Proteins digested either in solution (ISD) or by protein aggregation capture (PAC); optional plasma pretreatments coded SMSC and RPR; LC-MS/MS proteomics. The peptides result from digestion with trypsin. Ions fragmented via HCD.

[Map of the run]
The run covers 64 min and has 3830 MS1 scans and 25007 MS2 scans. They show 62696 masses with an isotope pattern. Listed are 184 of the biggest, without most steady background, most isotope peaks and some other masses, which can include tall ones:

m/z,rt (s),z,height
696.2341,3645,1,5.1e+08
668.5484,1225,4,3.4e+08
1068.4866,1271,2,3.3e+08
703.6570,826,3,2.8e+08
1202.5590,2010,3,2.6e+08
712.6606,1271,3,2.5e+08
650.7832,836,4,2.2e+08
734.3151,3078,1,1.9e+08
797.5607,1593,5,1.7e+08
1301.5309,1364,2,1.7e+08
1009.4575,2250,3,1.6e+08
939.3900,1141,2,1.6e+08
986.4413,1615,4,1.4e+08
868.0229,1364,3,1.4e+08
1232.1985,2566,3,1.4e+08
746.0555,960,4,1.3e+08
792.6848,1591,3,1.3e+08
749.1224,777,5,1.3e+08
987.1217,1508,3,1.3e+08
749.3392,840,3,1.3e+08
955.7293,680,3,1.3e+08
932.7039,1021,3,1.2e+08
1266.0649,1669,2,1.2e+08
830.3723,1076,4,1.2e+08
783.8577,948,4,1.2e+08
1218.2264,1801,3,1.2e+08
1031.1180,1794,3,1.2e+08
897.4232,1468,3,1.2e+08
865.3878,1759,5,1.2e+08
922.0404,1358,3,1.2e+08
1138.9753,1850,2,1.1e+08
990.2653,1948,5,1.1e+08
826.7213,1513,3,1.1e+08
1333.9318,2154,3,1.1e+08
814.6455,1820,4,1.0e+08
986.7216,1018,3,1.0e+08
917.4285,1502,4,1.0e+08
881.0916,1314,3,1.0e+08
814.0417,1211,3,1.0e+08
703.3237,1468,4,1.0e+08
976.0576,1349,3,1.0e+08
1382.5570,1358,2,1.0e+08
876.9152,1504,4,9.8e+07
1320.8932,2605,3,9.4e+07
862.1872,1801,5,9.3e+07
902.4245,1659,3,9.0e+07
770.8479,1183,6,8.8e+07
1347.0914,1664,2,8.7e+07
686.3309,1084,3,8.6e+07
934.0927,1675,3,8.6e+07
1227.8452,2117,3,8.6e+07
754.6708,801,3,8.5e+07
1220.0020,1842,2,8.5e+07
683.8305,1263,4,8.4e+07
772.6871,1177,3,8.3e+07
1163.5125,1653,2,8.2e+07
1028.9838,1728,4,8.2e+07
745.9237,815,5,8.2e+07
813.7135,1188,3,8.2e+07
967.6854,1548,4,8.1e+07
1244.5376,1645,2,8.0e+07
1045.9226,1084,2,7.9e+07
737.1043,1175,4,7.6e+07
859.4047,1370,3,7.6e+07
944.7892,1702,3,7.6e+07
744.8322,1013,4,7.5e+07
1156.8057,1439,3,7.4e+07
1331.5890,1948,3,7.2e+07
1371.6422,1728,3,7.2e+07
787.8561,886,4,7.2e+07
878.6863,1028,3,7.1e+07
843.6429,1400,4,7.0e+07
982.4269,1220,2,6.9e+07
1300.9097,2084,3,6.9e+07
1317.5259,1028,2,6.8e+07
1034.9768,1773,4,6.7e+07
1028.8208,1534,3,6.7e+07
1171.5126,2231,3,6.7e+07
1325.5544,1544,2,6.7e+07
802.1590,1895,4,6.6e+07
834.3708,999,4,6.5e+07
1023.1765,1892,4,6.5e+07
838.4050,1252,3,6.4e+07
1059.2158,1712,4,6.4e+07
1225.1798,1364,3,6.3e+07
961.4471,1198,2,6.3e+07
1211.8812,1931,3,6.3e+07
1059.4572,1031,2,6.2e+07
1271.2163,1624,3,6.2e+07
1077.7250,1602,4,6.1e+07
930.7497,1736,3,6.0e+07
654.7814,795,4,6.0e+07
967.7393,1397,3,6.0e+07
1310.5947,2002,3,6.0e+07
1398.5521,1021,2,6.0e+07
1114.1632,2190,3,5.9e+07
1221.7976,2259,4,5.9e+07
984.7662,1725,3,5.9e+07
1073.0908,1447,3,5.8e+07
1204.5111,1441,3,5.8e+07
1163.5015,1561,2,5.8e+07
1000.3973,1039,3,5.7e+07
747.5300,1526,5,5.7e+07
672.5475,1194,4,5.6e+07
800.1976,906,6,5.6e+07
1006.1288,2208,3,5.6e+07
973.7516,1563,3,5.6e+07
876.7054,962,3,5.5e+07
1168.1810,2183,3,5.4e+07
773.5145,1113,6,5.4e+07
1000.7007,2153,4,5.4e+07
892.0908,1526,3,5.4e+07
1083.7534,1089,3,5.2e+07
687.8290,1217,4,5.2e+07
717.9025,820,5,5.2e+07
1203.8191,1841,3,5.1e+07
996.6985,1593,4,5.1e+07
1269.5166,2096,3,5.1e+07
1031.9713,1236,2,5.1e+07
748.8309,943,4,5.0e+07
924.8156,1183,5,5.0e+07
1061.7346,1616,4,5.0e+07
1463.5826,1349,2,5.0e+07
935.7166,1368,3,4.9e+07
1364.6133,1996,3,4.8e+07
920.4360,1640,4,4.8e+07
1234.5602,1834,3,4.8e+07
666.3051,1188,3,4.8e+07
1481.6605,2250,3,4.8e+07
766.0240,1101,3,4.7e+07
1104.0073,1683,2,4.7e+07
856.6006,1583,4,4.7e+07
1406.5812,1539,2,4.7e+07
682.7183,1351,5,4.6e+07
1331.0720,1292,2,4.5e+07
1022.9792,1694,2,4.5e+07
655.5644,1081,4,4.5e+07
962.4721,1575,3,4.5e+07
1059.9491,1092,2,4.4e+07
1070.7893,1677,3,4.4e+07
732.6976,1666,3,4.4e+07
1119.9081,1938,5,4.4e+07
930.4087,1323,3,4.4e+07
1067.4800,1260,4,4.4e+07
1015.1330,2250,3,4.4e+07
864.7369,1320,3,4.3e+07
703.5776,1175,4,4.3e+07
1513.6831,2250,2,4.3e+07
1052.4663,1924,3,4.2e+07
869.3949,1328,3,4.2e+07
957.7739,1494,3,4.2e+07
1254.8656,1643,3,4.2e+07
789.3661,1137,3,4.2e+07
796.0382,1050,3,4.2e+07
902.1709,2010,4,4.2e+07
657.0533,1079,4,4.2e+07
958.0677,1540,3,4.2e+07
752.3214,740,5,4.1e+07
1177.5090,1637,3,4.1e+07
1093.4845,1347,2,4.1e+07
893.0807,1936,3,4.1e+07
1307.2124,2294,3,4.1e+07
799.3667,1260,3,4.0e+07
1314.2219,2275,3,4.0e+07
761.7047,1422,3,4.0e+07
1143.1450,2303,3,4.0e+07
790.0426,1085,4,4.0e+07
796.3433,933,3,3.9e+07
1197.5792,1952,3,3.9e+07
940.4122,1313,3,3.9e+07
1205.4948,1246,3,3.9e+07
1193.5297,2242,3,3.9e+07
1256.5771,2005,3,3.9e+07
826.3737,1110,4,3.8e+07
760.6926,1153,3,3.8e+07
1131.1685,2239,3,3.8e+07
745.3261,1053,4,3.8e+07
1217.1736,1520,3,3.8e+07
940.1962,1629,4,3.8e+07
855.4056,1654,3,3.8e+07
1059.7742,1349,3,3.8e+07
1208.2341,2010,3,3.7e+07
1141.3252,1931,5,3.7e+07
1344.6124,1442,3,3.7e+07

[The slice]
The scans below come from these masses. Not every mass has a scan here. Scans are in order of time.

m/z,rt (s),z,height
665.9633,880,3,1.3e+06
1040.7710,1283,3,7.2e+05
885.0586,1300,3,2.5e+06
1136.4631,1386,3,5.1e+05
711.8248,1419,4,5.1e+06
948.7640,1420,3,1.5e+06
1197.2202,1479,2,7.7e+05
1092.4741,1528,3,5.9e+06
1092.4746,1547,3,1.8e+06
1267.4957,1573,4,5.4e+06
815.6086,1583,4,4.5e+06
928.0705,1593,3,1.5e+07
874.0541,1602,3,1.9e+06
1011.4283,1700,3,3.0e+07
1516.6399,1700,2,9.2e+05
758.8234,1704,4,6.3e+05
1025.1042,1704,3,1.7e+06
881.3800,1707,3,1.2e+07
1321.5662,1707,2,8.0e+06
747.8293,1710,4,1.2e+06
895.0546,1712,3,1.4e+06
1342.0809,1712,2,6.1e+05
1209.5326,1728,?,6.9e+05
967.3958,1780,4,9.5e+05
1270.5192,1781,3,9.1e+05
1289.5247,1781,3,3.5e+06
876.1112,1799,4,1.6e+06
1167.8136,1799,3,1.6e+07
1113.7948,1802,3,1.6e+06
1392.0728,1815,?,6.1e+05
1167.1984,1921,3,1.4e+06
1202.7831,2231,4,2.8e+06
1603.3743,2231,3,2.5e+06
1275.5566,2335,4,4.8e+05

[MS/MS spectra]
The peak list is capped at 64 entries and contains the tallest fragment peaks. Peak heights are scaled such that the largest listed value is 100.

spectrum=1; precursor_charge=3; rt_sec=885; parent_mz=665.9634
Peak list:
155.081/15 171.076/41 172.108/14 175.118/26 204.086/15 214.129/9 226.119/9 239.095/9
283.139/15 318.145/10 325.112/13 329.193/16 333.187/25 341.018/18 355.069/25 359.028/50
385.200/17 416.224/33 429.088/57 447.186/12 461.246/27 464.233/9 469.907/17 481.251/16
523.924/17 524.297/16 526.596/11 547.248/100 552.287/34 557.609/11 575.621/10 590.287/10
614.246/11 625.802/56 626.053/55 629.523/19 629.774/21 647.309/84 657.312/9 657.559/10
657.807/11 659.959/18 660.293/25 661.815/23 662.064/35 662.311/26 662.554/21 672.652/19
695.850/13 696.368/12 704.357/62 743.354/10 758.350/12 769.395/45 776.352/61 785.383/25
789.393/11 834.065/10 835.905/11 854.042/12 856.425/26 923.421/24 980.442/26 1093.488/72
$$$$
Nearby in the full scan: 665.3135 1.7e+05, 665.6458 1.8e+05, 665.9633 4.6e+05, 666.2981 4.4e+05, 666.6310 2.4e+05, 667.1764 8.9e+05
Best match: AQHN[+0.9840]DSEQTQSPQQPGSR
Estimated probability: 40%
Alternative assignments: AQHNDSEQ[+0.9840]TQSPQQPGSR [5%]; AQHNDSEQTQ[+0.9840]SPQQPGSR [5%]
Peak labels for the leading candidate:
* 175.118 = y1
* 416.224 = y4
* 769.395 = y7
* 385.200 = y7++
* 856.425 = y8
* 614.246 = b11++
* 172.108 = a2
* 659.959 = prec-H2O+++
* 660.293 = prec-NH3+++

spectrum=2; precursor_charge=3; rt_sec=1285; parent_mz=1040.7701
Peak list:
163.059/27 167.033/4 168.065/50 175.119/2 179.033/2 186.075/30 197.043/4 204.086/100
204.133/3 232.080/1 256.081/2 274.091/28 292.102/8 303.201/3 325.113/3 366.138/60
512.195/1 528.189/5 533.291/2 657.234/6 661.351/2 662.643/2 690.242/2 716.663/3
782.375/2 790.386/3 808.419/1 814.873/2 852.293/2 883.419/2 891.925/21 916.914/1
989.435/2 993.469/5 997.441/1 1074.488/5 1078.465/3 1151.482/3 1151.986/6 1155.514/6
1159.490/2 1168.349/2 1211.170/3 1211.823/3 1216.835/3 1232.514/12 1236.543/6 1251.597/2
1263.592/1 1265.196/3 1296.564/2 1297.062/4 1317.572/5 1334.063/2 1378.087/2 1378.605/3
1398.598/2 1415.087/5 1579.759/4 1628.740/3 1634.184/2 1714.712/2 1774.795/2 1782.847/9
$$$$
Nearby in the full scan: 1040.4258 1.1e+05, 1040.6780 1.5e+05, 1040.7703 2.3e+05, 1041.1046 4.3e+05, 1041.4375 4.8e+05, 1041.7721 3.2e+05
Best match: LTNNSNQFQTEVGK with an N-glycan of about 1541 Da, composition not settled
Estimated probability: 90%
Peak labels:
* 204.133 = y2
* 303.201 = y3
* 533.291 = y5
* 661.351 = y6
* 808.419 = y7
* 1251.597 = y11
* 168.065 = oxonium HexNAc-2H2O
* 186.075 = oxonium HexNAc-H2O
* 204.086 = oxonium HexNAc
* 366.138 = oxonium HexHexNAc
* 528.189 = oxonium Hex2HexNAc
* 662.643 = Y2+++
* 716.663 = Y3+++
* 790.386 = Y0++
* 891.925 = Y1++
* 993.469 = Y2++
* 1074.488 = Y3++
* 1155.514 = Y4++
* 1236.543 = Y5++
* 1579.759 = Y0
* 1782.847 = Y1

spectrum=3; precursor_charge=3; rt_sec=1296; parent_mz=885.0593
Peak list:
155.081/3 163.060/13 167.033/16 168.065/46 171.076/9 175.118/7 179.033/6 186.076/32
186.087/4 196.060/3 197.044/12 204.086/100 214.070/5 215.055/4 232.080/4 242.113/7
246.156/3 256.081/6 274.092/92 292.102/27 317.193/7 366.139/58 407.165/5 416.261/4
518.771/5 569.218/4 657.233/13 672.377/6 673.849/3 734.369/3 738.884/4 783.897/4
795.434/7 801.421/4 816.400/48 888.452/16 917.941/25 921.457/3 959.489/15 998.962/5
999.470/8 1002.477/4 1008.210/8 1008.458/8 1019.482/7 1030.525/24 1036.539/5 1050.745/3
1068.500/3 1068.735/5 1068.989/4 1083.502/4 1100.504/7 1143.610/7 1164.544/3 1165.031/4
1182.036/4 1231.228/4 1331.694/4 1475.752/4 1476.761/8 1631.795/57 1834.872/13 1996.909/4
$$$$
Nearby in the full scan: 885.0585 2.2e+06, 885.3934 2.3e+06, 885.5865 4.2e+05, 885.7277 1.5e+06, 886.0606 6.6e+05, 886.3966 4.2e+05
Best match: GQDSTIAASEQQVAAR with O-linked sugar of composition HexNAc2Hex2NeuAc1 (+1021.360 Da) (unlocalised)
Estimated probability: 90%
Peak labels:
* 175.118 = y1
* 246.156 = y2
* 317.193 = y3
* 416.261 = y4
* 672.377 = y6
* 801.421 = y7
* 888.452 = y8
* 959.489 = y9
* 1030.525 = y10
* 1143.610 = y11
* 1331.694 = y13
* 186.087 = b2
* 168.065 = oxonium HexNAc-2H2O
* 186.076 = oxonium HexNAc-H2O
* 204.086 = oxonium HexNAc
* 274.092 = oxonium NeuAc-H2O
* 292.102 = oxonium NeuAc
* 366.139 = oxonium HexHexNAc
* 657.233 = oxonium HexHexNAcNeuAc
* 816.400 = Y0++
* 917.941 = Y1++
* 1631.795 = Y0
* 1834.872 = Y1

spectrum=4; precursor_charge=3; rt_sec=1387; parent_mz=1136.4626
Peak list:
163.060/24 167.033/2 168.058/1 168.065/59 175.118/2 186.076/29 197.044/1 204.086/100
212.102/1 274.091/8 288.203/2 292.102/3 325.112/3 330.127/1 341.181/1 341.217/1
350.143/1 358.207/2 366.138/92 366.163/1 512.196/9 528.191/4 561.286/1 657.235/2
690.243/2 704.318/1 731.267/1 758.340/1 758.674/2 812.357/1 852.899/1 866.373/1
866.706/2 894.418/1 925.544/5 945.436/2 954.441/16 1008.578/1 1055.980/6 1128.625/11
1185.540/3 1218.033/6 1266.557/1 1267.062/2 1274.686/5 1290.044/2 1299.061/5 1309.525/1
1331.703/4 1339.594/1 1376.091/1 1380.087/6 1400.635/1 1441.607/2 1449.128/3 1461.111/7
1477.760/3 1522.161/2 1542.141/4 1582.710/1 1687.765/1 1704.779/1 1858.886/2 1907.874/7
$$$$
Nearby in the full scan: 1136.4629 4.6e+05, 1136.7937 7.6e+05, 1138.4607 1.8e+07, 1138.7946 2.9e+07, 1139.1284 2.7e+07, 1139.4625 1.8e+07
Best match: EEAMLYHNQTAELR plus an N-glycan near 1703 Da; its composition is open
Estimated probability: 90%
Peak labels:
* 175.118 = y1
* 288.203 = y2
* 330.127 = b3
* 168.065 = oxonium HexNAc-2H2O
* 186.076 = oxonium HexNAc-H2O
* 204.086 = oxonium HexNAc
* 366.138 = oxonium HexHexNAc
* 528.191 = oxonium Hex2HexNAc
* 704.318 = Y2+++
* 758.340 = Y3+++
* 812.357 = Y4+++
* 852.899 = Y0++
* 866.373 = Y5+++
* 954.441 = Y1++
* 1055.980 = Y2++
* 1218.033 = Y4++
* 1299.061 = Y5++
* 1704.779 = Y0
* 1907.874 = Y1
* 758.674 = Y3+++ 13C
* 866.706 = Y5+++ 13C

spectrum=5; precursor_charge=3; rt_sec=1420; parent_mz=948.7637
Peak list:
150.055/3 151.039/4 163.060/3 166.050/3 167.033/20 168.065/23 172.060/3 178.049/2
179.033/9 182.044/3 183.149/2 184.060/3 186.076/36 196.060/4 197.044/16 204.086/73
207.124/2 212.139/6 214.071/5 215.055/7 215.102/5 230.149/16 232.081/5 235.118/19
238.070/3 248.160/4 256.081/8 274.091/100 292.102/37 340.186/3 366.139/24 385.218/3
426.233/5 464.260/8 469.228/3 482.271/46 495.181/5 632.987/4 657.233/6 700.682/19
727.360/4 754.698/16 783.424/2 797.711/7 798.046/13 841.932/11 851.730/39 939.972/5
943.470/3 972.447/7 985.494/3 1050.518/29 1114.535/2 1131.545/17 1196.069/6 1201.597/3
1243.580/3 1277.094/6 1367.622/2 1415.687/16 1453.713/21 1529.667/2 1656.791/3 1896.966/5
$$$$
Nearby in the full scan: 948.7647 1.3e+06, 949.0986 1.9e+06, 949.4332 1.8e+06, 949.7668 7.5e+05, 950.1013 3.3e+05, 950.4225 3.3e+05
Best match: VDTKPLEESSTLDPHTK, carrying O-linked sugar of composition HexNAc1Hex1NeuAc2 (+947.323 Da) at an undetermined site
Estimated probability: 90%
Peak labels:
* 248.160 = y2
* 385.218 = y3
* 482.271 = y4
* 985.494 = y9
* 1114.535 = y10
* 1243.580 = y11
* 1453.713 = y13
* 727.360 = y13++
* 841.932 = y15++
* 215.102 = b2
* 783.424 = b7
* 1415.687 = b13
* 230.149 = y2-H2O
* 464.260 = y4-H2O
* 426.233 = b4-H2O
* 168.065 = oxonium HexNAc-2H2O
* 186.076 = oxonium HexNAc-H2O
* 204.086 = oxonium HexNAc
* 274.091 = oxonium NeuAc-H2O
* 292.102 = oxonium NeuAc
* 366.139 = oxonium HexHexNAc
* 632.987 = Y0+++
* 657.233 = oxonium HexHexNAcNeuAc
* 700.682 = Y1+++
* 1050.518 = Y1++
* 1896.966 = Y0
* 207.124 = internal PH-CO
* 235.118 = internal PH
* 340.186 = internal PLE
* 469.228 = internal PLEE

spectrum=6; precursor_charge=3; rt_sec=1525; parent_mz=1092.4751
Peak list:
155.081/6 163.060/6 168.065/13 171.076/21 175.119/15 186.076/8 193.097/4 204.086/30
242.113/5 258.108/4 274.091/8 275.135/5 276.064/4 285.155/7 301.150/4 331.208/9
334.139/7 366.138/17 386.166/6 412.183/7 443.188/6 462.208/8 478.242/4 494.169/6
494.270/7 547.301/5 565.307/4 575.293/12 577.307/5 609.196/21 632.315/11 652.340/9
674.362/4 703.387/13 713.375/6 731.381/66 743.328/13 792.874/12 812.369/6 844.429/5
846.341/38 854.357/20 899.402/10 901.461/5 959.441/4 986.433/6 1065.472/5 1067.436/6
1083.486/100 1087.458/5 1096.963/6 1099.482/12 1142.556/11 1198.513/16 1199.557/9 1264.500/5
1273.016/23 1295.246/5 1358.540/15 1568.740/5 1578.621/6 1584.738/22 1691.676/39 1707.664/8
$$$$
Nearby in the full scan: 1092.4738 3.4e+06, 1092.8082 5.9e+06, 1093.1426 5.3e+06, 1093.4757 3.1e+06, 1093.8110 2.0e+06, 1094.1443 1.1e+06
Best match: GPP[+15.9949]GHLGVP[+15.9949]GP[+15.9949]QGP[+15.9949]SGQP[+15.9949]GYC[+57.0215]DPSSC[+57.0215]SAYGVR
Estimated probability: 60%
Alternative assignments: GP[+15.9949]PGHLGVP[+15.9949]GP[+15.9949]QGP[+15.9949]SGQP[+15.9949]GYC[+57.0215]DPSSC[+57.0215]SAYGVR [10%]
Peak labels for the leading candidate:
* 175.119 = y1
* 331.208 = y3
* 494.270 = y4
* 565.307 = y5
* 652.340 = y6
* 812.369 = y7
* 899.402 = y8
* 986.433 = y9
* 1083.486 = y10
* 1198.513 = y11
* 1358.540 = y12
* 1578.621 = y14
* 1691.676 = y15
* 846.341 = y15++
* 1067.436 = y20++
* 1273.016 = y24++
* 155.081 = b2
* 462.208 = b5
* 575.293 = b6
* 632.315 = b7
* 731.381 = b8
* 844.429 = b9
* 1142.556 = b12
* 1584.738 = b17
* 792.874 = b17++
* 959.441 = b20++
* 1096.963 = b22++
* 1065.472 = y10-H2O
* 1264.500 = y24-NH3++
* 713.375 = b8-H2O
* 547.301 = a6
* 703.387 = a8
* 171.076 = internal P[+15.9949]G
* 242.113 = internal P[+15.9949]Q
* 258.108 = internal GP[+15.9949]S
* 276.064 = internal C[+57.0215]D
* 334.139 = internal P[+15.9949]GY
* 386.166 = internal QGP[+15.9949]S
* 412.183 = internal P[+15.9949]GP[+15.9949]Q
* 478.242 = internal P[+15.9949]GHLG
* 494.169 = internal P[+15.9949]GYC[+57.0215]
* 577.307 = internal P[+15.9949]GHLGV
* 609.196 = internal P[+15.9949]GYC[+57.0215]D

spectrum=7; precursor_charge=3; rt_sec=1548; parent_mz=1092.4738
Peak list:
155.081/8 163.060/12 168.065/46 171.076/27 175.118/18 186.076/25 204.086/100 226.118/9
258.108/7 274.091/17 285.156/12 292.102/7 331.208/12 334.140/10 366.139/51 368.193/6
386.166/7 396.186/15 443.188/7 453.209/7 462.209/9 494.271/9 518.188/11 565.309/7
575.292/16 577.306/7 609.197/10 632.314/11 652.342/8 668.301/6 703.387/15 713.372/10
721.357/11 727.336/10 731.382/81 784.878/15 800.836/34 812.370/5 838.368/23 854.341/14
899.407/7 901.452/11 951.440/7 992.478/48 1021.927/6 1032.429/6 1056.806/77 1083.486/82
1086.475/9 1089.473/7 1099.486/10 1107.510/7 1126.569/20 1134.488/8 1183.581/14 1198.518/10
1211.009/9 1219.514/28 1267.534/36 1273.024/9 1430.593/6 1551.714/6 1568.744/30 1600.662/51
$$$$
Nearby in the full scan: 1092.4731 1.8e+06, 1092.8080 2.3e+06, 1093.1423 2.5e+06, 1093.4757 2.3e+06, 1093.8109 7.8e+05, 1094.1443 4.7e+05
Best match: GPP[+15.9949]GHLGVP[+15.9949]GPQGP[+15.9949]SGQP[+15.9949]GYC[+57.0215]DP[+15.9949]SSC[+57.0215]SAYGVR
Estimated probability: 65%
Alternative assignments: GP[+15.9949]PGHLGVP[+15.9949]GPQGP[+15.9949]SGQP[+15.9949]GYC[+57.0215]DP[+15.9949]SSC[+57.0215]SAYGVR [10%]
Peak labels for the leading candidate:
* 175.118 = y1
* 331.208 = y3
* 494.271 = y4
* 565.309 = y5
* 652.342 = y6
* 812.370 = y7
* 899.407 = y8
* 1099.486 = y10
* 854.341 = y15++
* 1273.024 = y24++
* 155.081 = b2
* 462.209 = b5
* 575.292 = b6
* 632.314 = b7
* 731.382 = b8
* 901.452 = b10
* 1126.569 = b12
* 1183.581 = b13
* 1568.744 = b17
* 784.878 = b17++
* 951.440 = b20++
* 713.372 = b8-H2O
* 1551.714 = b17-NH3
* 703.387 = a8
* 1086.475 = prec-H2O+++
* 258.108 = internal GP[+15.9949]S
* 334.140 = internal P[+15.9949]GY
* 386.166 = internal QGP[+15.9949]S
* 396.186 = internal P[+15.9949]GPQ
* 453.209 = internal P[+15.9949]GPQG
* 577.306 = internal P[+15.9949]GHLGV
* 609.197 = internal P[+15.9949]GYC[+57.0215]D

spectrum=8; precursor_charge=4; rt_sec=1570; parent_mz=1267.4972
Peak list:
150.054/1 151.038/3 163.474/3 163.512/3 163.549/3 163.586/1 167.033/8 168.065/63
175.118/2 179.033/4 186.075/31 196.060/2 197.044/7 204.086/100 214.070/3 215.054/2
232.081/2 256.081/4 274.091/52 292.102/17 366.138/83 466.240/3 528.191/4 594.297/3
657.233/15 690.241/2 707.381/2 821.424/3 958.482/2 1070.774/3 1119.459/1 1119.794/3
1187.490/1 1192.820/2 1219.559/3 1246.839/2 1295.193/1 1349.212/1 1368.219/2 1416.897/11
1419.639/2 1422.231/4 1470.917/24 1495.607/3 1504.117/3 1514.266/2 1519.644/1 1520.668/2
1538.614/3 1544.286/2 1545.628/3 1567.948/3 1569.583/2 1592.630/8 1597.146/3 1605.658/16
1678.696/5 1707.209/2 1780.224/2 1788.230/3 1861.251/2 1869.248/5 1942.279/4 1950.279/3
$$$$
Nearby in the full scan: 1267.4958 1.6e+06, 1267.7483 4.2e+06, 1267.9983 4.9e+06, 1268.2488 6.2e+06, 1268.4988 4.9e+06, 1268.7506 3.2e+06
Best match: DVDEC[+57.0215]ALGTHN[+2059.7349]C[+57.0215]SEAETC[+57.0215]HNIQGSFR
Estimated probability: 90%
Peak labels:
* 175.118 = y1
* 466.240 = y4
* 594.297 = y5
* 707.381 = y6
* 821.424 = y7
* 958.482 = y8
* 1219.559 = y10
* 1419.639 = y12
* 690.241 = b6
* 168.065 = oxonium HexNAc-2H2O
* 186.075 = oxonium HexNAc-H2O
* 204.086 = oxonium HexNAc
* 274.091 = oxonium NeuAc-H2O
* 292.102 = oxonium NeuAc
* 366.138 = oxonium HexHexNAc
* 528.191 = oxonium Hex2HexNAc
* 657.233 = oxonium HexHexNAcNeuAc
* 1070.774 = Y1+++
* 1119.459 = Y1+Fuc+++
* 1504.117 = Y0++
* 1605.658 = Y1++
* 1678.696 = Y1+Fuc++
* 1707.209 = Y2++
* 1780.224 = Y2+Fuc++
* 1788.230 = Y3++
* 1869.248 = Y4++
* 1950.279 = Y5++
* 1119.794 = Y1+Fuc+++ 13C

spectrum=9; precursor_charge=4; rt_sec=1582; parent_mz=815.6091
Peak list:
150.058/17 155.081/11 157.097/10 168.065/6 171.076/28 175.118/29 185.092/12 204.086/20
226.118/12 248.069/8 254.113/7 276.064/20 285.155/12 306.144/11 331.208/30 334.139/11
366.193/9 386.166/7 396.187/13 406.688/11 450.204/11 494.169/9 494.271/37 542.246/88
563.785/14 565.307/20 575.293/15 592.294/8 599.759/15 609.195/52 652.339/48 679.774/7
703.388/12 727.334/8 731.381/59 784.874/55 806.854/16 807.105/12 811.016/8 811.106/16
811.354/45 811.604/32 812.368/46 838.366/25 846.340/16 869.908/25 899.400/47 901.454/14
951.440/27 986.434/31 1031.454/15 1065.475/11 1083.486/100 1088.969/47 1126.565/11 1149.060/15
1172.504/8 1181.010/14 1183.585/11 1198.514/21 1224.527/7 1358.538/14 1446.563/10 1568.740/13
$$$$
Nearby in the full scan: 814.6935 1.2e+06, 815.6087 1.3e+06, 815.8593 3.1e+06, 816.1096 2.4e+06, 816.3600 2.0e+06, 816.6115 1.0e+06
Best match: GPP[+15.9949]GHLGVP[+15.9949]GPQGP[+15.9949]SGQP[+15.9949]GYC[+57.0215]DPSSC[+57.0215]SAYGVR
Estimated probability: 65%
Alternative assignments: GP[+15.9949]PGHLGVP[+15.9949]GPQGP[+15.9949]SGQP[+15.9949]GYC[+57.0215]DPSSC[+57.0215]SAYGVR [5%]
Peak labels for the leading candidate:
* 175.118 = y1
* 331.208 = y3
* 494.271 = y4
* 565.307 = y5
* 652.339 = y6
* 812.368 = y7
* 406.688 = y7++
* 899.400 = y8
* 450.204 = y8++
* 986.434 = y9
* 1083.486 = y10
* 542.246 = y10++
* 1198.514 = y11
* 599.759 = y11++
* 1358.538 = y12
* 679.774 = y12++
* 846.340 = y15++
* 155.081 = b2
* 575.293 = b6
* 731.381 = b8
* 366.193 = b8++
* 901.454 = b10
* 1126.565 = b12
* 563.785 = b12++
* 1183.585 = b13
* 592.294 = b13++
* 1568.740 = b17
* 784.874 = b17++
* 869.908 = b19++
* 951.440 = b20++
* 1031.454 = b21++
* 1088.969 = b22++
* 1181.010 = b24++
* 1224.527 = b25++
* 1065.475 = y10-H2O
* 1172.504 = b24-NH3++
* 703.388 = a8
* 811.106 = prec-H2O++++
* 811.354 = prec-NH3++++
* 157.097 = internal GV
* 171.076 = internal P[+15.9949]G
* 185.092 = internal PS
* 226.118 = internal PQ
* 248.069 = internal SC[+57.0215]
* 276.064 = internal C[+57.0215]D
* 334.139 = internal P[+15.9949]GY
* 386.166 = internal QGP[+15.9949]S
* 396.187 = internal P[+15.9949]GPQ
* 494.169 = internal P[+15.9949]GYC[+57.0215]
* 609.195 = internal P[+15.9949]GYC[+57.0215]D
* 811.604 = prec-NH3++++ 13C

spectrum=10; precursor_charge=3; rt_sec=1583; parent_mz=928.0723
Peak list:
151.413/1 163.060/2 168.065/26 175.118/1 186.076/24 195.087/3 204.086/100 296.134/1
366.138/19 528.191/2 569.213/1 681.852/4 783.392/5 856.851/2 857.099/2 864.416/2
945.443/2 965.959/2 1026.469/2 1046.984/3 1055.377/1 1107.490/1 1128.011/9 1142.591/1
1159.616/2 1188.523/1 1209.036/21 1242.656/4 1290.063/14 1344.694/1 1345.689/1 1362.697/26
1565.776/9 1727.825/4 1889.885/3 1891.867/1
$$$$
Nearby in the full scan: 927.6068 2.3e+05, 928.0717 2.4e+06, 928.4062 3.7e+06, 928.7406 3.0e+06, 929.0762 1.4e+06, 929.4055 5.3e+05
Best match: GHTLTLN[+1622.5816]FTR
Estimated probability: 90%
Peak labels:
* 175.118 = y1
* 195.087 = b2
* 296.134 = b3
* 168.065 = oxonium HexNAc-2H2O
* 186.076 = oxonium HexNAc-H2O
* 204.086 = oxonium HexNAc
* 366.138 = oxonium HexHexNAc
* 528.191 = oxonium Hex2HexNAc
* 681.852 = Y1++
* 783.392 = Y2++
* 864.416 = Y3++
* 945.443 = Y4++
* 1026.469 = Y5++
* 1159.616 = Y0
* 1362.697 = Y1
* 1565.776 = Y2
* 1727.825 = Y3
* 1889.885 = Y4

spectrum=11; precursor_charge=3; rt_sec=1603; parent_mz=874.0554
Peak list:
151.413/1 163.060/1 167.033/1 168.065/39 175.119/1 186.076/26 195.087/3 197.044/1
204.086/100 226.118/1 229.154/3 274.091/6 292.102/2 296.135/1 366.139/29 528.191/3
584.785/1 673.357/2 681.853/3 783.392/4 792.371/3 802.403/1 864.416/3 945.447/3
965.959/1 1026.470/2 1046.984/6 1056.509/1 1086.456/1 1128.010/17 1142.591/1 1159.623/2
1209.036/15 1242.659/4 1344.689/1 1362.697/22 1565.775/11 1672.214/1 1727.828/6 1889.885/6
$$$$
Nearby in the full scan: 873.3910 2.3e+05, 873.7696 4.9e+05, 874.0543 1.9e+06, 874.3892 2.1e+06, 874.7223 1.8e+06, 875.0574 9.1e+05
Best match: GHTLTLNFTR with an N-glycan of about 1461 Da, composition not settled
Estimated probability: 90%
Peak labels:
* 175.119 = y1
* 195.087 = b2
* 296.135 = b3
* 168.065 = oxonium HexNAc-2H2O
* 186.076 = oxonium HexNAc-H2O
* 204.086 = oxonium HexNAc
* 366.139 = oxonium HexHexNAc
* 528.191 = oxonium Hex2HexNAc
* 681.853 = Y1++
* 783.392 = Y2++
* 864.416 = Y3++
* 945.447 = Y4++
* 1026.470 = Y5++
* 1159.623 = Y0
* 1362.697 = Y1
* 1565.775 = Y2
* 1727.828 = Y3
* 1889.885 = Y4

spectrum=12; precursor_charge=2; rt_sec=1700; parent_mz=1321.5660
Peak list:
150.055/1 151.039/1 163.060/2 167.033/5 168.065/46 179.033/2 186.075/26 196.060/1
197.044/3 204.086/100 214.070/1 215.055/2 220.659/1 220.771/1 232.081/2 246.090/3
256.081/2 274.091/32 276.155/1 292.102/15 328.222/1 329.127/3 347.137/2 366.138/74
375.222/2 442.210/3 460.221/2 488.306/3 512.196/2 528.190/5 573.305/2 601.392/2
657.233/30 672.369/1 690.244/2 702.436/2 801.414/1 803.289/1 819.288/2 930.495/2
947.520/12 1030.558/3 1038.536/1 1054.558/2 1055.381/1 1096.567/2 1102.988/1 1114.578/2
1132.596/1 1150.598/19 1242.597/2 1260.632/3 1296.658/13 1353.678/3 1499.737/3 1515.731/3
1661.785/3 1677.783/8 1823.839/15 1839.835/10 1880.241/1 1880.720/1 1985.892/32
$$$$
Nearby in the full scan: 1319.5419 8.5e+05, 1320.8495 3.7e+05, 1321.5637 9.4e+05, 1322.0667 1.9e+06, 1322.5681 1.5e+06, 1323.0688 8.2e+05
Best match: N[+1694.6027]MTLLVEK
Estimated probability: 90%
Peak labels:
* 276.155 = y2
* 375.222 = y3
* 488.306 = y4
* 601.392 = y5
* 702.436 = y6
* 246.090 = b2
* 347.137 = b3
* 460.221 = b4
* 573.305 = b5
* 672.369 = b6
* 801.414 = b7
* 329.127 = b3-H2O
* 442.210 = b4-H2O
* 168.065 = oxonium HexNAc-2H2O
* 186.075 = oxonium HexNAc-H2O
* 204.086 = oxonium HexNAc
* 274.091 = oxonium NeuAc-H2O
* 292.102 = oxonium NeuAc
* 366.138 = oxonium HexHexNAc
* 512.196 = oxonium HexHexNAcFuc
* 528.190 = oxonium Hex2HexNAc
* 657.233 = oxonium HexHexNAcNeuAc
* 947.520 = Y0
* 1150.598 = Y1
* 1296.658 = Y1+Fuc
* 1353.678 = Y2
* 1499.737 = Y2+Fuc
* 1515.731 = Y3
* 1677.783 = Y4
* 1839.835 = Y5
* 328.222 = internal TLL

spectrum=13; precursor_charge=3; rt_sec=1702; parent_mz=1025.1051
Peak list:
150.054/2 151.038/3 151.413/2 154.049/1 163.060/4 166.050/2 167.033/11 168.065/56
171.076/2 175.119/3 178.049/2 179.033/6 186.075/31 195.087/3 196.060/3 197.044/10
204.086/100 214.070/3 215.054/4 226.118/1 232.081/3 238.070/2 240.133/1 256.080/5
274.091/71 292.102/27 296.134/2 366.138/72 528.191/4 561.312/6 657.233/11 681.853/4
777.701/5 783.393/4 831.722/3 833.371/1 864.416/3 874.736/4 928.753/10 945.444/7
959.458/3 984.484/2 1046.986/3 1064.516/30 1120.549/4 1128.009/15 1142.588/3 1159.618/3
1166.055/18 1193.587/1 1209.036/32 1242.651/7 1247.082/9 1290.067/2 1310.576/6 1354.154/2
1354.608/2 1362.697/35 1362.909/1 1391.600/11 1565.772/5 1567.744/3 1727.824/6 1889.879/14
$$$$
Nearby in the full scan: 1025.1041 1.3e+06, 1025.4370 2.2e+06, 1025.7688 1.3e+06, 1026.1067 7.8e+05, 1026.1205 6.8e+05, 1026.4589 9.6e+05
Best match: GHTLTLN[+1913.6770]FTR
Estimated probability: 90%
Peak labels:
* 175.119 = y1
* 195.087 = b2
* 296.134 = b3
* 168.065 = oxonium HexNAc-2H2O
* 186.075 = oxonium HexNAc-H2O
* 204.086 = oxonium HexNAc
* 274.091 = oxonium NeuAc-H2O
* 292.102 = oxonium NeuAc
* 366.138 = oxonium HexHexNAc
* 528.191 = oxonium Hex2HexNAc
* 657.233 = oxonium HexHexNAcNeuAc
* 681.853 = Y1++
* 783.393 = Y2++
* 864.416 = Y3++
* 945.444 = Y4++
* 1159.618 = Y0
* 1362.697 = Y1
* 1565.772 = Y2
* 1727.824 = Y3
* 1889.879 = Y4

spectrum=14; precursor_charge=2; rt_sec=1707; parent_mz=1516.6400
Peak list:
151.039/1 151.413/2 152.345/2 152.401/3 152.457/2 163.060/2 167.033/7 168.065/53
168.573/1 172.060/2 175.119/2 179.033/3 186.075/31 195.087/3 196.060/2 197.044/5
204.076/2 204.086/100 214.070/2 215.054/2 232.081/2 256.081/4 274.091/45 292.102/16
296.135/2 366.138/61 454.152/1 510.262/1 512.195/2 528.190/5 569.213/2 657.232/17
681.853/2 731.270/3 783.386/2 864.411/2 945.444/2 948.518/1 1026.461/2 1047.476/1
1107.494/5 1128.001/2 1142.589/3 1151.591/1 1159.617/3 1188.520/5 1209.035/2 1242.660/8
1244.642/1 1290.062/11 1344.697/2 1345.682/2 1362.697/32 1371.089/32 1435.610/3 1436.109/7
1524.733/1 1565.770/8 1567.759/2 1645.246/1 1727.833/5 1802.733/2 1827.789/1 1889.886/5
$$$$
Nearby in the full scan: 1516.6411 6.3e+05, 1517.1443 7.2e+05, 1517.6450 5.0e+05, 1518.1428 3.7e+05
Best match: GHTLTLNFTR carrying about 1873 Da of N-glycan of unsettled composition
Estimated probability: 90%
Peak labels:
* 175.119 = y1
* 195.087 = b2
* 296.135 = b3
* 510.262 = b5
* 948.518 = y8-NH3
* 168.065 = oxonium HexNAc-2H2O
* 186.075 = oxonium HexNAc-H2O
* 204.086 = oxonium HexNAc
* 274.091 = oxonium NeuAc-H2O
* 292.102 = oxonium NeuAc
* 366.138 = oxonium HexHexNAc
* 528.190 = oxonium Hex2HexNAc
* 657.232 = oxonium HexHexNAcNeuAc
* 681.853 = Y1++
* 783.386 = Y2++
* 864.411 = Y3++
* 945.444 = Y4++
* 1026.461 = Y5++
* 1159.617 = Y0
* 1362.697 = Y1
* 1565.770 = Y2
* 1727.833 = Y3
* 1889.886 = Y4

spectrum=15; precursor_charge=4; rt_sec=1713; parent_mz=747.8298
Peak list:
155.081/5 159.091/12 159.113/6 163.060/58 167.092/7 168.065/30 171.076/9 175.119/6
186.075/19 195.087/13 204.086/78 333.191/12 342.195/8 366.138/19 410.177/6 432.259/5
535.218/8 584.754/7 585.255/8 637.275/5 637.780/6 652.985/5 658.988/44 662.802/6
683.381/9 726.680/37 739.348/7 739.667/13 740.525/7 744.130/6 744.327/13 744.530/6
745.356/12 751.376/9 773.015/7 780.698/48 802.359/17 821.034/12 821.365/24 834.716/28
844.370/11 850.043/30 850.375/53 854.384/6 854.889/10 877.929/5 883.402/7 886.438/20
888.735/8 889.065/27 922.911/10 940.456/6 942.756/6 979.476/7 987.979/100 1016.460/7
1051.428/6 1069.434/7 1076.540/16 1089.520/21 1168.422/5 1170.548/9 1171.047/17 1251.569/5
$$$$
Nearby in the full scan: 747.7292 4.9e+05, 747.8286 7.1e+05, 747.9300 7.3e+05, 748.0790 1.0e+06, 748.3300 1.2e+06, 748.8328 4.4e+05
Best match: GHTN[+1216.4229]GTKPLDGFDVWK
Estimated probability: 90%
Peak labels:
* 333.191 = y2
* 432.259 = y3
* 751.376 = y6
* 979.476 = y8
* 1076.540 = y9
* 195.087 = b2
* 410.177 = b4
* 167.092 = a2
* 168.065 = oxonium HexNAc-2H2O
* 186.075 = oxonium HexNAc-H2O
* 204.086 = oxonium HexNAc
* 366.138 = oxonium HexHexNAc
* 658.988 = Y1+++
* 726.680 = Y2+++
* 780.698 = Y3+++
* 834.716 = Y4+++
* 886.438 = Y0++
* 888.735 = Y5+++
* 987.979 = Y1++
* 1089.520 = Y2++
* 1170.548 = Y3++
* 1251.569 = Y4++
* 159.091 = imm(W)
* 1171.047 = Y3++ 13C

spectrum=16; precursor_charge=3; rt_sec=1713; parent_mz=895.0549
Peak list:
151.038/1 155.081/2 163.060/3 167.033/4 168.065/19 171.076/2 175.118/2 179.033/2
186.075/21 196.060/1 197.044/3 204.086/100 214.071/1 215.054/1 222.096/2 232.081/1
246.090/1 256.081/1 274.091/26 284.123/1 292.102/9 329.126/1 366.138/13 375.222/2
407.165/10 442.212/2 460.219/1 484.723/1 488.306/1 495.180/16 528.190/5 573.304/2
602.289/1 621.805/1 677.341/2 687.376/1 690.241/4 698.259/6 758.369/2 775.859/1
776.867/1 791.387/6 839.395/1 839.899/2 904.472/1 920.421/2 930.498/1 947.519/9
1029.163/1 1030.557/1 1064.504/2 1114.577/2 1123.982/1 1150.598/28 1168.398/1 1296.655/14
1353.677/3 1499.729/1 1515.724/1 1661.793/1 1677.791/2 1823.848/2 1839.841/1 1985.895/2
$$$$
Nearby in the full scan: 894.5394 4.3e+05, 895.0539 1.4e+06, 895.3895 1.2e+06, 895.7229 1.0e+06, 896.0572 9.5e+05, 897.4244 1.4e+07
Best match: N[+1735.6293]MTLLVEK
Estimated probability: 90%
Peak labels:
* 375.222 = y3
* 488.306 = y4
* 246.090 = b2
* 460.219 = b4
* 573.304 = b5
* 329.126 = b3-H2O
* 442.212 = b4-H2O
* 168.065 = oxonium HexNAc-2H2O
* 186.075 = oxonium HexNAc-H2O
* 204.086 = oxonium HexNAc
* 274.091 = oxonium NeuAc-H2O
* 292.102 = oxonium NeuAc
* 366.138 = oxonium HexHexNAc
* 528.190 = oxonium Hex2HexNAc
* 677.341 = Y2++
* 758.369 = Y3++
* 839.395 = Y4++
* 920.421 = Y5++
* 947.519 = Y0
* 1150.598 = Y1
* 1296.655 = Y1+Fuc
* 1353.677 = Y2
* 1499.729 = Y2+Fuc
* 1515.724 = Y3
* 1677.791 = Y4
* 1839.841 = Y5
* 839.899 = Y4++ 13C

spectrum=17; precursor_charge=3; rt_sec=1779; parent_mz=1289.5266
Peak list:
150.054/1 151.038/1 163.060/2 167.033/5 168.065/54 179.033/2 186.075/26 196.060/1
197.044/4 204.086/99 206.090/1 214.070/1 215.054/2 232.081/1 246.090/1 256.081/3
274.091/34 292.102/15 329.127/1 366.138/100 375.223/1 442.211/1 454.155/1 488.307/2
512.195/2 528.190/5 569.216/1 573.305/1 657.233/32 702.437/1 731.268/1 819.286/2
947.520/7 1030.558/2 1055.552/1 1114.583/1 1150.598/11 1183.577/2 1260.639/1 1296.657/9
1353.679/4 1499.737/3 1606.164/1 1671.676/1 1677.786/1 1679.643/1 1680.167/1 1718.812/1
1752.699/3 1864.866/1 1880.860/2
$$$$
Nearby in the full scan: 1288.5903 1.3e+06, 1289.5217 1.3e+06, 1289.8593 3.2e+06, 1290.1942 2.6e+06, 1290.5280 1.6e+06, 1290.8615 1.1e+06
Best match: N[+2919.0419]MTLLVEK
Estimated probability: 90%
Peak labels:
* 375.223 = y3
* 488.307 = y4
* 702.437 = y6
* 246.090 = b2
* 573.305 = b5
* 329.127 = b3-H2O
* 442.211 = b4-H2O
* 168.065 = oxonium HexNAc-2H2O
* 186.075 = oxonium HexNAc-H2O
* 204.086 = oxonium HexNAc
* 274.091 = oxonium NeuAc-H2O
* 292.102 = oxonium NeuAc
* 366.138 = oxonium HexHexNAc
* 512.195 = oxonium HexHexNAcFuc
* 528.190 = oxonium Hex2HexNAc
* 657.233 = oxonium HexHexNAcNeuAc
* 947.520 = Y0
* 1150.598 = Y1
* 1296.657 = Y1+Fuc
* 1353.679 = Y2
* 1499.737 = Y2+Fuc
* 1677.786 = Y4

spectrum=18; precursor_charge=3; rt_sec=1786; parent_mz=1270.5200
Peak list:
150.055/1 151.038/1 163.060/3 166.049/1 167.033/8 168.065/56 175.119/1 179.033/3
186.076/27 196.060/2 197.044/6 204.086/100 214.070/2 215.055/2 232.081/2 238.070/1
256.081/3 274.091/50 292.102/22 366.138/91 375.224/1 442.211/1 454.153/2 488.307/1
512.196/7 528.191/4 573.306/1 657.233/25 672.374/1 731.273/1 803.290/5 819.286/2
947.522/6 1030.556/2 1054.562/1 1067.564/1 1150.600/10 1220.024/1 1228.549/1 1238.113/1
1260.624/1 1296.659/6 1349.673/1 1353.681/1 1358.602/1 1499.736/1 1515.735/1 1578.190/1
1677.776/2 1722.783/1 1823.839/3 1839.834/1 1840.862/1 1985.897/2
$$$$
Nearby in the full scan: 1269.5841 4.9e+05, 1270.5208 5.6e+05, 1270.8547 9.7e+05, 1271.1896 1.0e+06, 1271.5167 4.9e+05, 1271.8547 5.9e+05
Best match: NMTLLVEK carrying about 2862 Da of N-glycan of unsettled composition
Estimated probability: 90%
Peak labels:
* 375.224 = y3
* 488.307 = y4
* 573.306 = b5
* 672.374 = b6
* 442.211 = b4-H2O
* 168.065 = oxonium HexNAc-2H2O
* 186.076 = oxonium HexNAc-H2O
* 204.086 = oxonium HexNAc
* 274.091 = oxonium NeuAc-H2O
* 292.102 = oxonium NeuAc
* 366.138 = oxonium HexHexNAc
* 512.196 = oxonium HexHexNAcFuc
* 528.191 = oxonium Hex2HexNAc
* 657.233 = oxonium HexHexNAcNeuAc
* 947.522 = Y0
* 1150.600 = Y1
* 1296.659 = Y1+Fuc
* 1353.681 = Y2
* 1499.736 = Y2+Fuc
* 1515.735 = Y3
* 1677.776 = Y4
* 1839.834 = Y5

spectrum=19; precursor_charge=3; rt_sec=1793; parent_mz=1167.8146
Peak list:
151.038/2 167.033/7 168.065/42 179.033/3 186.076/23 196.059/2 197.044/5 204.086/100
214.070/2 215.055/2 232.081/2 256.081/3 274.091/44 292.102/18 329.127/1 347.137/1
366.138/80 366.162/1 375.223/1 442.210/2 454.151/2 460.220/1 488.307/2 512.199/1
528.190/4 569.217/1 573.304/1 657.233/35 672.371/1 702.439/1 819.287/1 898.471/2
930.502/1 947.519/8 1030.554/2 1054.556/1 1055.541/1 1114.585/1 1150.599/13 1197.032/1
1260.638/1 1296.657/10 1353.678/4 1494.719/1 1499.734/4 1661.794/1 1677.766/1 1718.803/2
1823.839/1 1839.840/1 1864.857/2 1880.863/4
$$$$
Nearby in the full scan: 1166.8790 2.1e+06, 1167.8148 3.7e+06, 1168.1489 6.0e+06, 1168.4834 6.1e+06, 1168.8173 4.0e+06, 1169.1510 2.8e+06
Best match: N[+2553.9097]MTLLVEK
Estimated probability: 90%
Peak labels:
* 375.223 = y3
* 488.307 = y4
* 702.439 = y6
* 347.137 = b3
* 460.220 = b4
* 573.304 = b5
* 672.371 = b6
* 329.127 = b3-H2O
* 442.210 = b4-H2O
* 168.065 = oxonium HexNAc-2H2O
* 186.076 = oxonium HexNAc-H2O
* 204.086 = oxonium HexNAc
* 274.091 = oxonium NeuAc-H2O
* 292.102 = oxonium NeuAc
* 366.138 = oxonium HexHexNAc
* 512.199 = oxonium HexHexNAcFuc
* 528.190 = oxonium Hex2HexNAc
* 657.233 = oxonium HexHexNAcNeuAc
* 947.519 = Y0
* 1150.599 = Y1
* 1296.657 = Y1+Fuc
* 1353.678 = Y2
* 1499.734 = Y2+Fuc
* 1677.766 = Y4
* 1839.840 = Y5

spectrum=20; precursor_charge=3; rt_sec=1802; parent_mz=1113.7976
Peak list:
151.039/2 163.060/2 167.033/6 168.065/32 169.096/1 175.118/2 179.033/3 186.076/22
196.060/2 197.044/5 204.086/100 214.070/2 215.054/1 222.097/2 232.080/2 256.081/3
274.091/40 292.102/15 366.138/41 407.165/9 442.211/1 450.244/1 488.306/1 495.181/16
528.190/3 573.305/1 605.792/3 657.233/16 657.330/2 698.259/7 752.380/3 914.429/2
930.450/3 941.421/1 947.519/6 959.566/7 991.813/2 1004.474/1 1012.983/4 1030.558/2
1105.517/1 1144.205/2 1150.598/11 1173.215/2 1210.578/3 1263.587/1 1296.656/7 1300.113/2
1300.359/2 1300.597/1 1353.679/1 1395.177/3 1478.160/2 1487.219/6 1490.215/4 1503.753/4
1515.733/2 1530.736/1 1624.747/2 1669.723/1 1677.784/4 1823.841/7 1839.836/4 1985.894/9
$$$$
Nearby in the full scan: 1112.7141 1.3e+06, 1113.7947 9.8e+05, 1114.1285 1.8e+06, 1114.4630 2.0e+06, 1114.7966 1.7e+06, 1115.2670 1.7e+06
Best match: N[+2391.8569]MTLLVEK
Estimated probability: 90%
Peak labels:
* 488.306 = y4
* 573.305 = b5
* 442.211 = b4-H2O
* 168.065 = oxonium HexNAc-2H2O
* 186.076 = oxonium HexNAc-H2O
* 204.086 = oxonium HexNAc
* 274.091 = oxonium NeuAc-H2O
* 292.102 = oxonium NeuAc
* 366.138 = oxonium HexHexNAc
* 528.190 = oxonium Hex2HexNAc
* 657.233 = oxonium HexHexNAcNeuAc
* 947.519 = Y0
* 1150.598 = Y1
* 1296.656 = Y1+Fuc
* 1353.679 = Y2
* 1515.733 = Y3
* 1677.784 = Y4
* 1839.836 = Y5

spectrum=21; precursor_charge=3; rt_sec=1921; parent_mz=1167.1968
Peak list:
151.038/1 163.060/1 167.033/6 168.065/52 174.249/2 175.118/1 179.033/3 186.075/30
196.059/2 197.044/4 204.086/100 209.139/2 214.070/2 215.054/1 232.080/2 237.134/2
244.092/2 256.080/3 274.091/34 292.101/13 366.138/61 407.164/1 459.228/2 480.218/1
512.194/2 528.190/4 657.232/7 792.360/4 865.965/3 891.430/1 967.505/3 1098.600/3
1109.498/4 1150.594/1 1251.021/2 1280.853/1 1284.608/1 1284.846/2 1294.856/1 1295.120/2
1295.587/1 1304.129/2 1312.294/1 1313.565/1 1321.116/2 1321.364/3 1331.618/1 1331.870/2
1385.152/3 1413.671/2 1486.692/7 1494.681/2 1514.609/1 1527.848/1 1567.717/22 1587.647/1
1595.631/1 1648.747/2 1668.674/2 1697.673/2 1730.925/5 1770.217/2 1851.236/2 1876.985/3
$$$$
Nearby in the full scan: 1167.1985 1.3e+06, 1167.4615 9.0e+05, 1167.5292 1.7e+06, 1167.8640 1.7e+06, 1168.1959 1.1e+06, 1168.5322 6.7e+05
Best match: unassigned

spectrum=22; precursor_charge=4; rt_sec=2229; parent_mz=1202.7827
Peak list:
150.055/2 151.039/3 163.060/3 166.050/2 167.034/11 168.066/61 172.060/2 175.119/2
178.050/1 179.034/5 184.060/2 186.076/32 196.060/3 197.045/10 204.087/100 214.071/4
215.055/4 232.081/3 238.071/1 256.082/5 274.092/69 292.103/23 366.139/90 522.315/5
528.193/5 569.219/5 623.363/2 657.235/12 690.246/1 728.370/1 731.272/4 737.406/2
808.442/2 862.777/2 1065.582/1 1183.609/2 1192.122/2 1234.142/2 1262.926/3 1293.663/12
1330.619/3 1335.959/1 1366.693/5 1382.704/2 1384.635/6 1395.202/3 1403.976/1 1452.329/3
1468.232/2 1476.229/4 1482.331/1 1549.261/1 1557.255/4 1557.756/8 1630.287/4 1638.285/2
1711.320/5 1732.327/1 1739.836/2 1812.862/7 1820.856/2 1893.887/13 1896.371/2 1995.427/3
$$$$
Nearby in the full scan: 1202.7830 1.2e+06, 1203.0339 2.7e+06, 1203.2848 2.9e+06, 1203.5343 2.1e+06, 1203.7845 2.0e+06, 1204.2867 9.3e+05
Best match: LGLSFNSISAVDN[+2424.8671]GSLANTPHLR
Estimated probability: 90%
Peak labels:
* 175.119 = y1
* 522.315 = y4
* 623.363 = y5
* 737.406 = y6
* 808.442 = y7
* 1065.582 = y10
* 168.066 = oxonium HexNAc-2H2O
* 186.076 = oxonium HexNAc-H2O
* 204.087 = oxonium HexNAc
* 274.092 = oxonium NeuAc-H2O
* 292.103 = oxonium NeuAc
* 366.139 = oxonium HexHexNAc
* 528.193 = oxonium Hex2HexNAc
* 657.235 = oxonium HexHexNAcNeuAc
* 862.777 = Y1+++
* 1192.122 = Y0++
* 1293.663 = Y1++
* 1366.693 = Y1+Fuc++
* 1395.202 = Y2++
* 1468.232 = Y2+Fuc++
* 1476.229 = Y3++
* 1557.255 = Y4++
* 1638.285 = Y5++
* 1557.756 = Y4++ 13C

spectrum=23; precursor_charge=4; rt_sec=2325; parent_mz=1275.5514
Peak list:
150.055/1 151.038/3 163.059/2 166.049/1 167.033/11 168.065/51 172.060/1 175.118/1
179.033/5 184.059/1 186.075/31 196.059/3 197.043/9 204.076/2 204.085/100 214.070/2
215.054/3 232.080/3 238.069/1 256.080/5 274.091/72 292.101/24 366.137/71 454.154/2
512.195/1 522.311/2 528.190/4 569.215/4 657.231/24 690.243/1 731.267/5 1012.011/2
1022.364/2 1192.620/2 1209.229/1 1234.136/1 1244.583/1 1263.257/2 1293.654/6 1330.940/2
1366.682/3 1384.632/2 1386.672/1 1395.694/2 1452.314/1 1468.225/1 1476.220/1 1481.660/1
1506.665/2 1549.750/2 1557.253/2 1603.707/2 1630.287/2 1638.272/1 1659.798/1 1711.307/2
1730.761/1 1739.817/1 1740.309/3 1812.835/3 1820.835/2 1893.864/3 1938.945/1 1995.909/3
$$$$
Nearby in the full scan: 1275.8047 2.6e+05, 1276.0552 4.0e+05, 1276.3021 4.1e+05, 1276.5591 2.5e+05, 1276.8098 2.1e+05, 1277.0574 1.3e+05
Best match: no reliable match

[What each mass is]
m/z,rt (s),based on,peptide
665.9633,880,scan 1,AQHN[+0.9840]DSEQTQSPQQPGSR (only a guess)
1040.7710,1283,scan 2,"LTNNSNQFQTEVGK, glycosylated (about 1541 Da of glycan, composition uncertain)"
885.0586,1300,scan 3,GQDSTIAASEQQVAAR with O-linked sugar of composition HexNAc2Hex2NeuAc1 (+1021.360 Da); the site is not settled
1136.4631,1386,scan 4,EEAMLYHNQTAELR plus an N-glycan near 1703 Da; its composition is open
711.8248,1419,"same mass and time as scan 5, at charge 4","VDTKPLEESSTLDPHTK plus O-linked sugar of composition HexNAc1Hex1NeuAc2 (+947.323 Da), site not determined"
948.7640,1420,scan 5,VDTKPLEESSTLDPHTK with O-linked sugar of composition HexNAc1Hex1NeuAc2 (+947.323 Da) (unlocalised)
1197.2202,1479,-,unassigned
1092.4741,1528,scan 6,GPP[+15.9949]GHLGVP[+15.9949]GP[+15.9949]QGP[+15.9949]SGQP[+15.9949]GYC[+57.0215]DPSSC[+57.0215]SAYGVR (uncertain)
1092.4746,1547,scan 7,GPP[+15.9949]GHLGVP[+15.9949]GPQGP[+15.9949]SGQP[+15.9949]GYC[+57.0215]DP[+15.9949]SSC[+57.0215]SAYGVR (uncertain)
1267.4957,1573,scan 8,DVDEC[+57.0215]ALGTHN[+2059.7349]C[+57.0215]SEAETC[+57.0215]HNIQGSFR
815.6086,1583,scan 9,GPP[+15.9949]GHLGVP[+15.9949]GPQGP[+15.9949]SGQP[+15.9949]GYC[+57.0215]DPSSC[+57.0215]SAYGVR (uncertain)
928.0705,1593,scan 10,GHTLTLN[+1622.5816]FTR
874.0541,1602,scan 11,GHTLTLNFTR carrying about 1461 Da of N-glycan of unsettled composition
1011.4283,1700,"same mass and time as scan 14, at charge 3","GHTLTLNFTR with an N-glycan of about 1873 Da, composition not settled"
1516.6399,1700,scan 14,GHTLTLNFTR plus an N-glycan near 1873 Da; its composition is open
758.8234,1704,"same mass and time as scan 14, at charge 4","GHTLTLNFTR with an N-glycan of about 1873 Da, composition not settled"
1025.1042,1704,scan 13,GHTLTLN[+1913.6770]FTR
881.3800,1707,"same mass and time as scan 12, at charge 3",N[+1694.6027]MTLLVEK
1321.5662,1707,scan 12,N[+1694.6027]MTLLVEK
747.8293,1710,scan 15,GHTN[+1216.4229]GTKPLDGFDVWK
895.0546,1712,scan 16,N[+1735.6293]MTLLVEK
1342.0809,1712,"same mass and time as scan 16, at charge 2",N[+1735.6293]MTLLVEK
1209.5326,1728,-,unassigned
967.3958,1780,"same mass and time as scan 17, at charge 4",N[+2919.0419]MTLLVEK
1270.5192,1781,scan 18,NMTLLVEK plus an N-glycan near 2862 Da; its composition is open
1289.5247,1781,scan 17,N[+2919.0419]MTLLVEK
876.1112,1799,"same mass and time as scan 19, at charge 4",N[+2553.9097]MTLLVEK
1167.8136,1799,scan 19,N[+2553.9097]MTLLVEK
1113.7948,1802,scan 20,N[+2391.8569]MTLLVEK
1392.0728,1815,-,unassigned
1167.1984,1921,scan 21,unassigned
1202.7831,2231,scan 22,LGLSFNSISAVDN[+2424.8671]GSLANTPHLR
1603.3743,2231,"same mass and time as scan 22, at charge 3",LGLSFNSISAVDN[+2424.8671]GSLANTPHLR
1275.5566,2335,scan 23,unassigned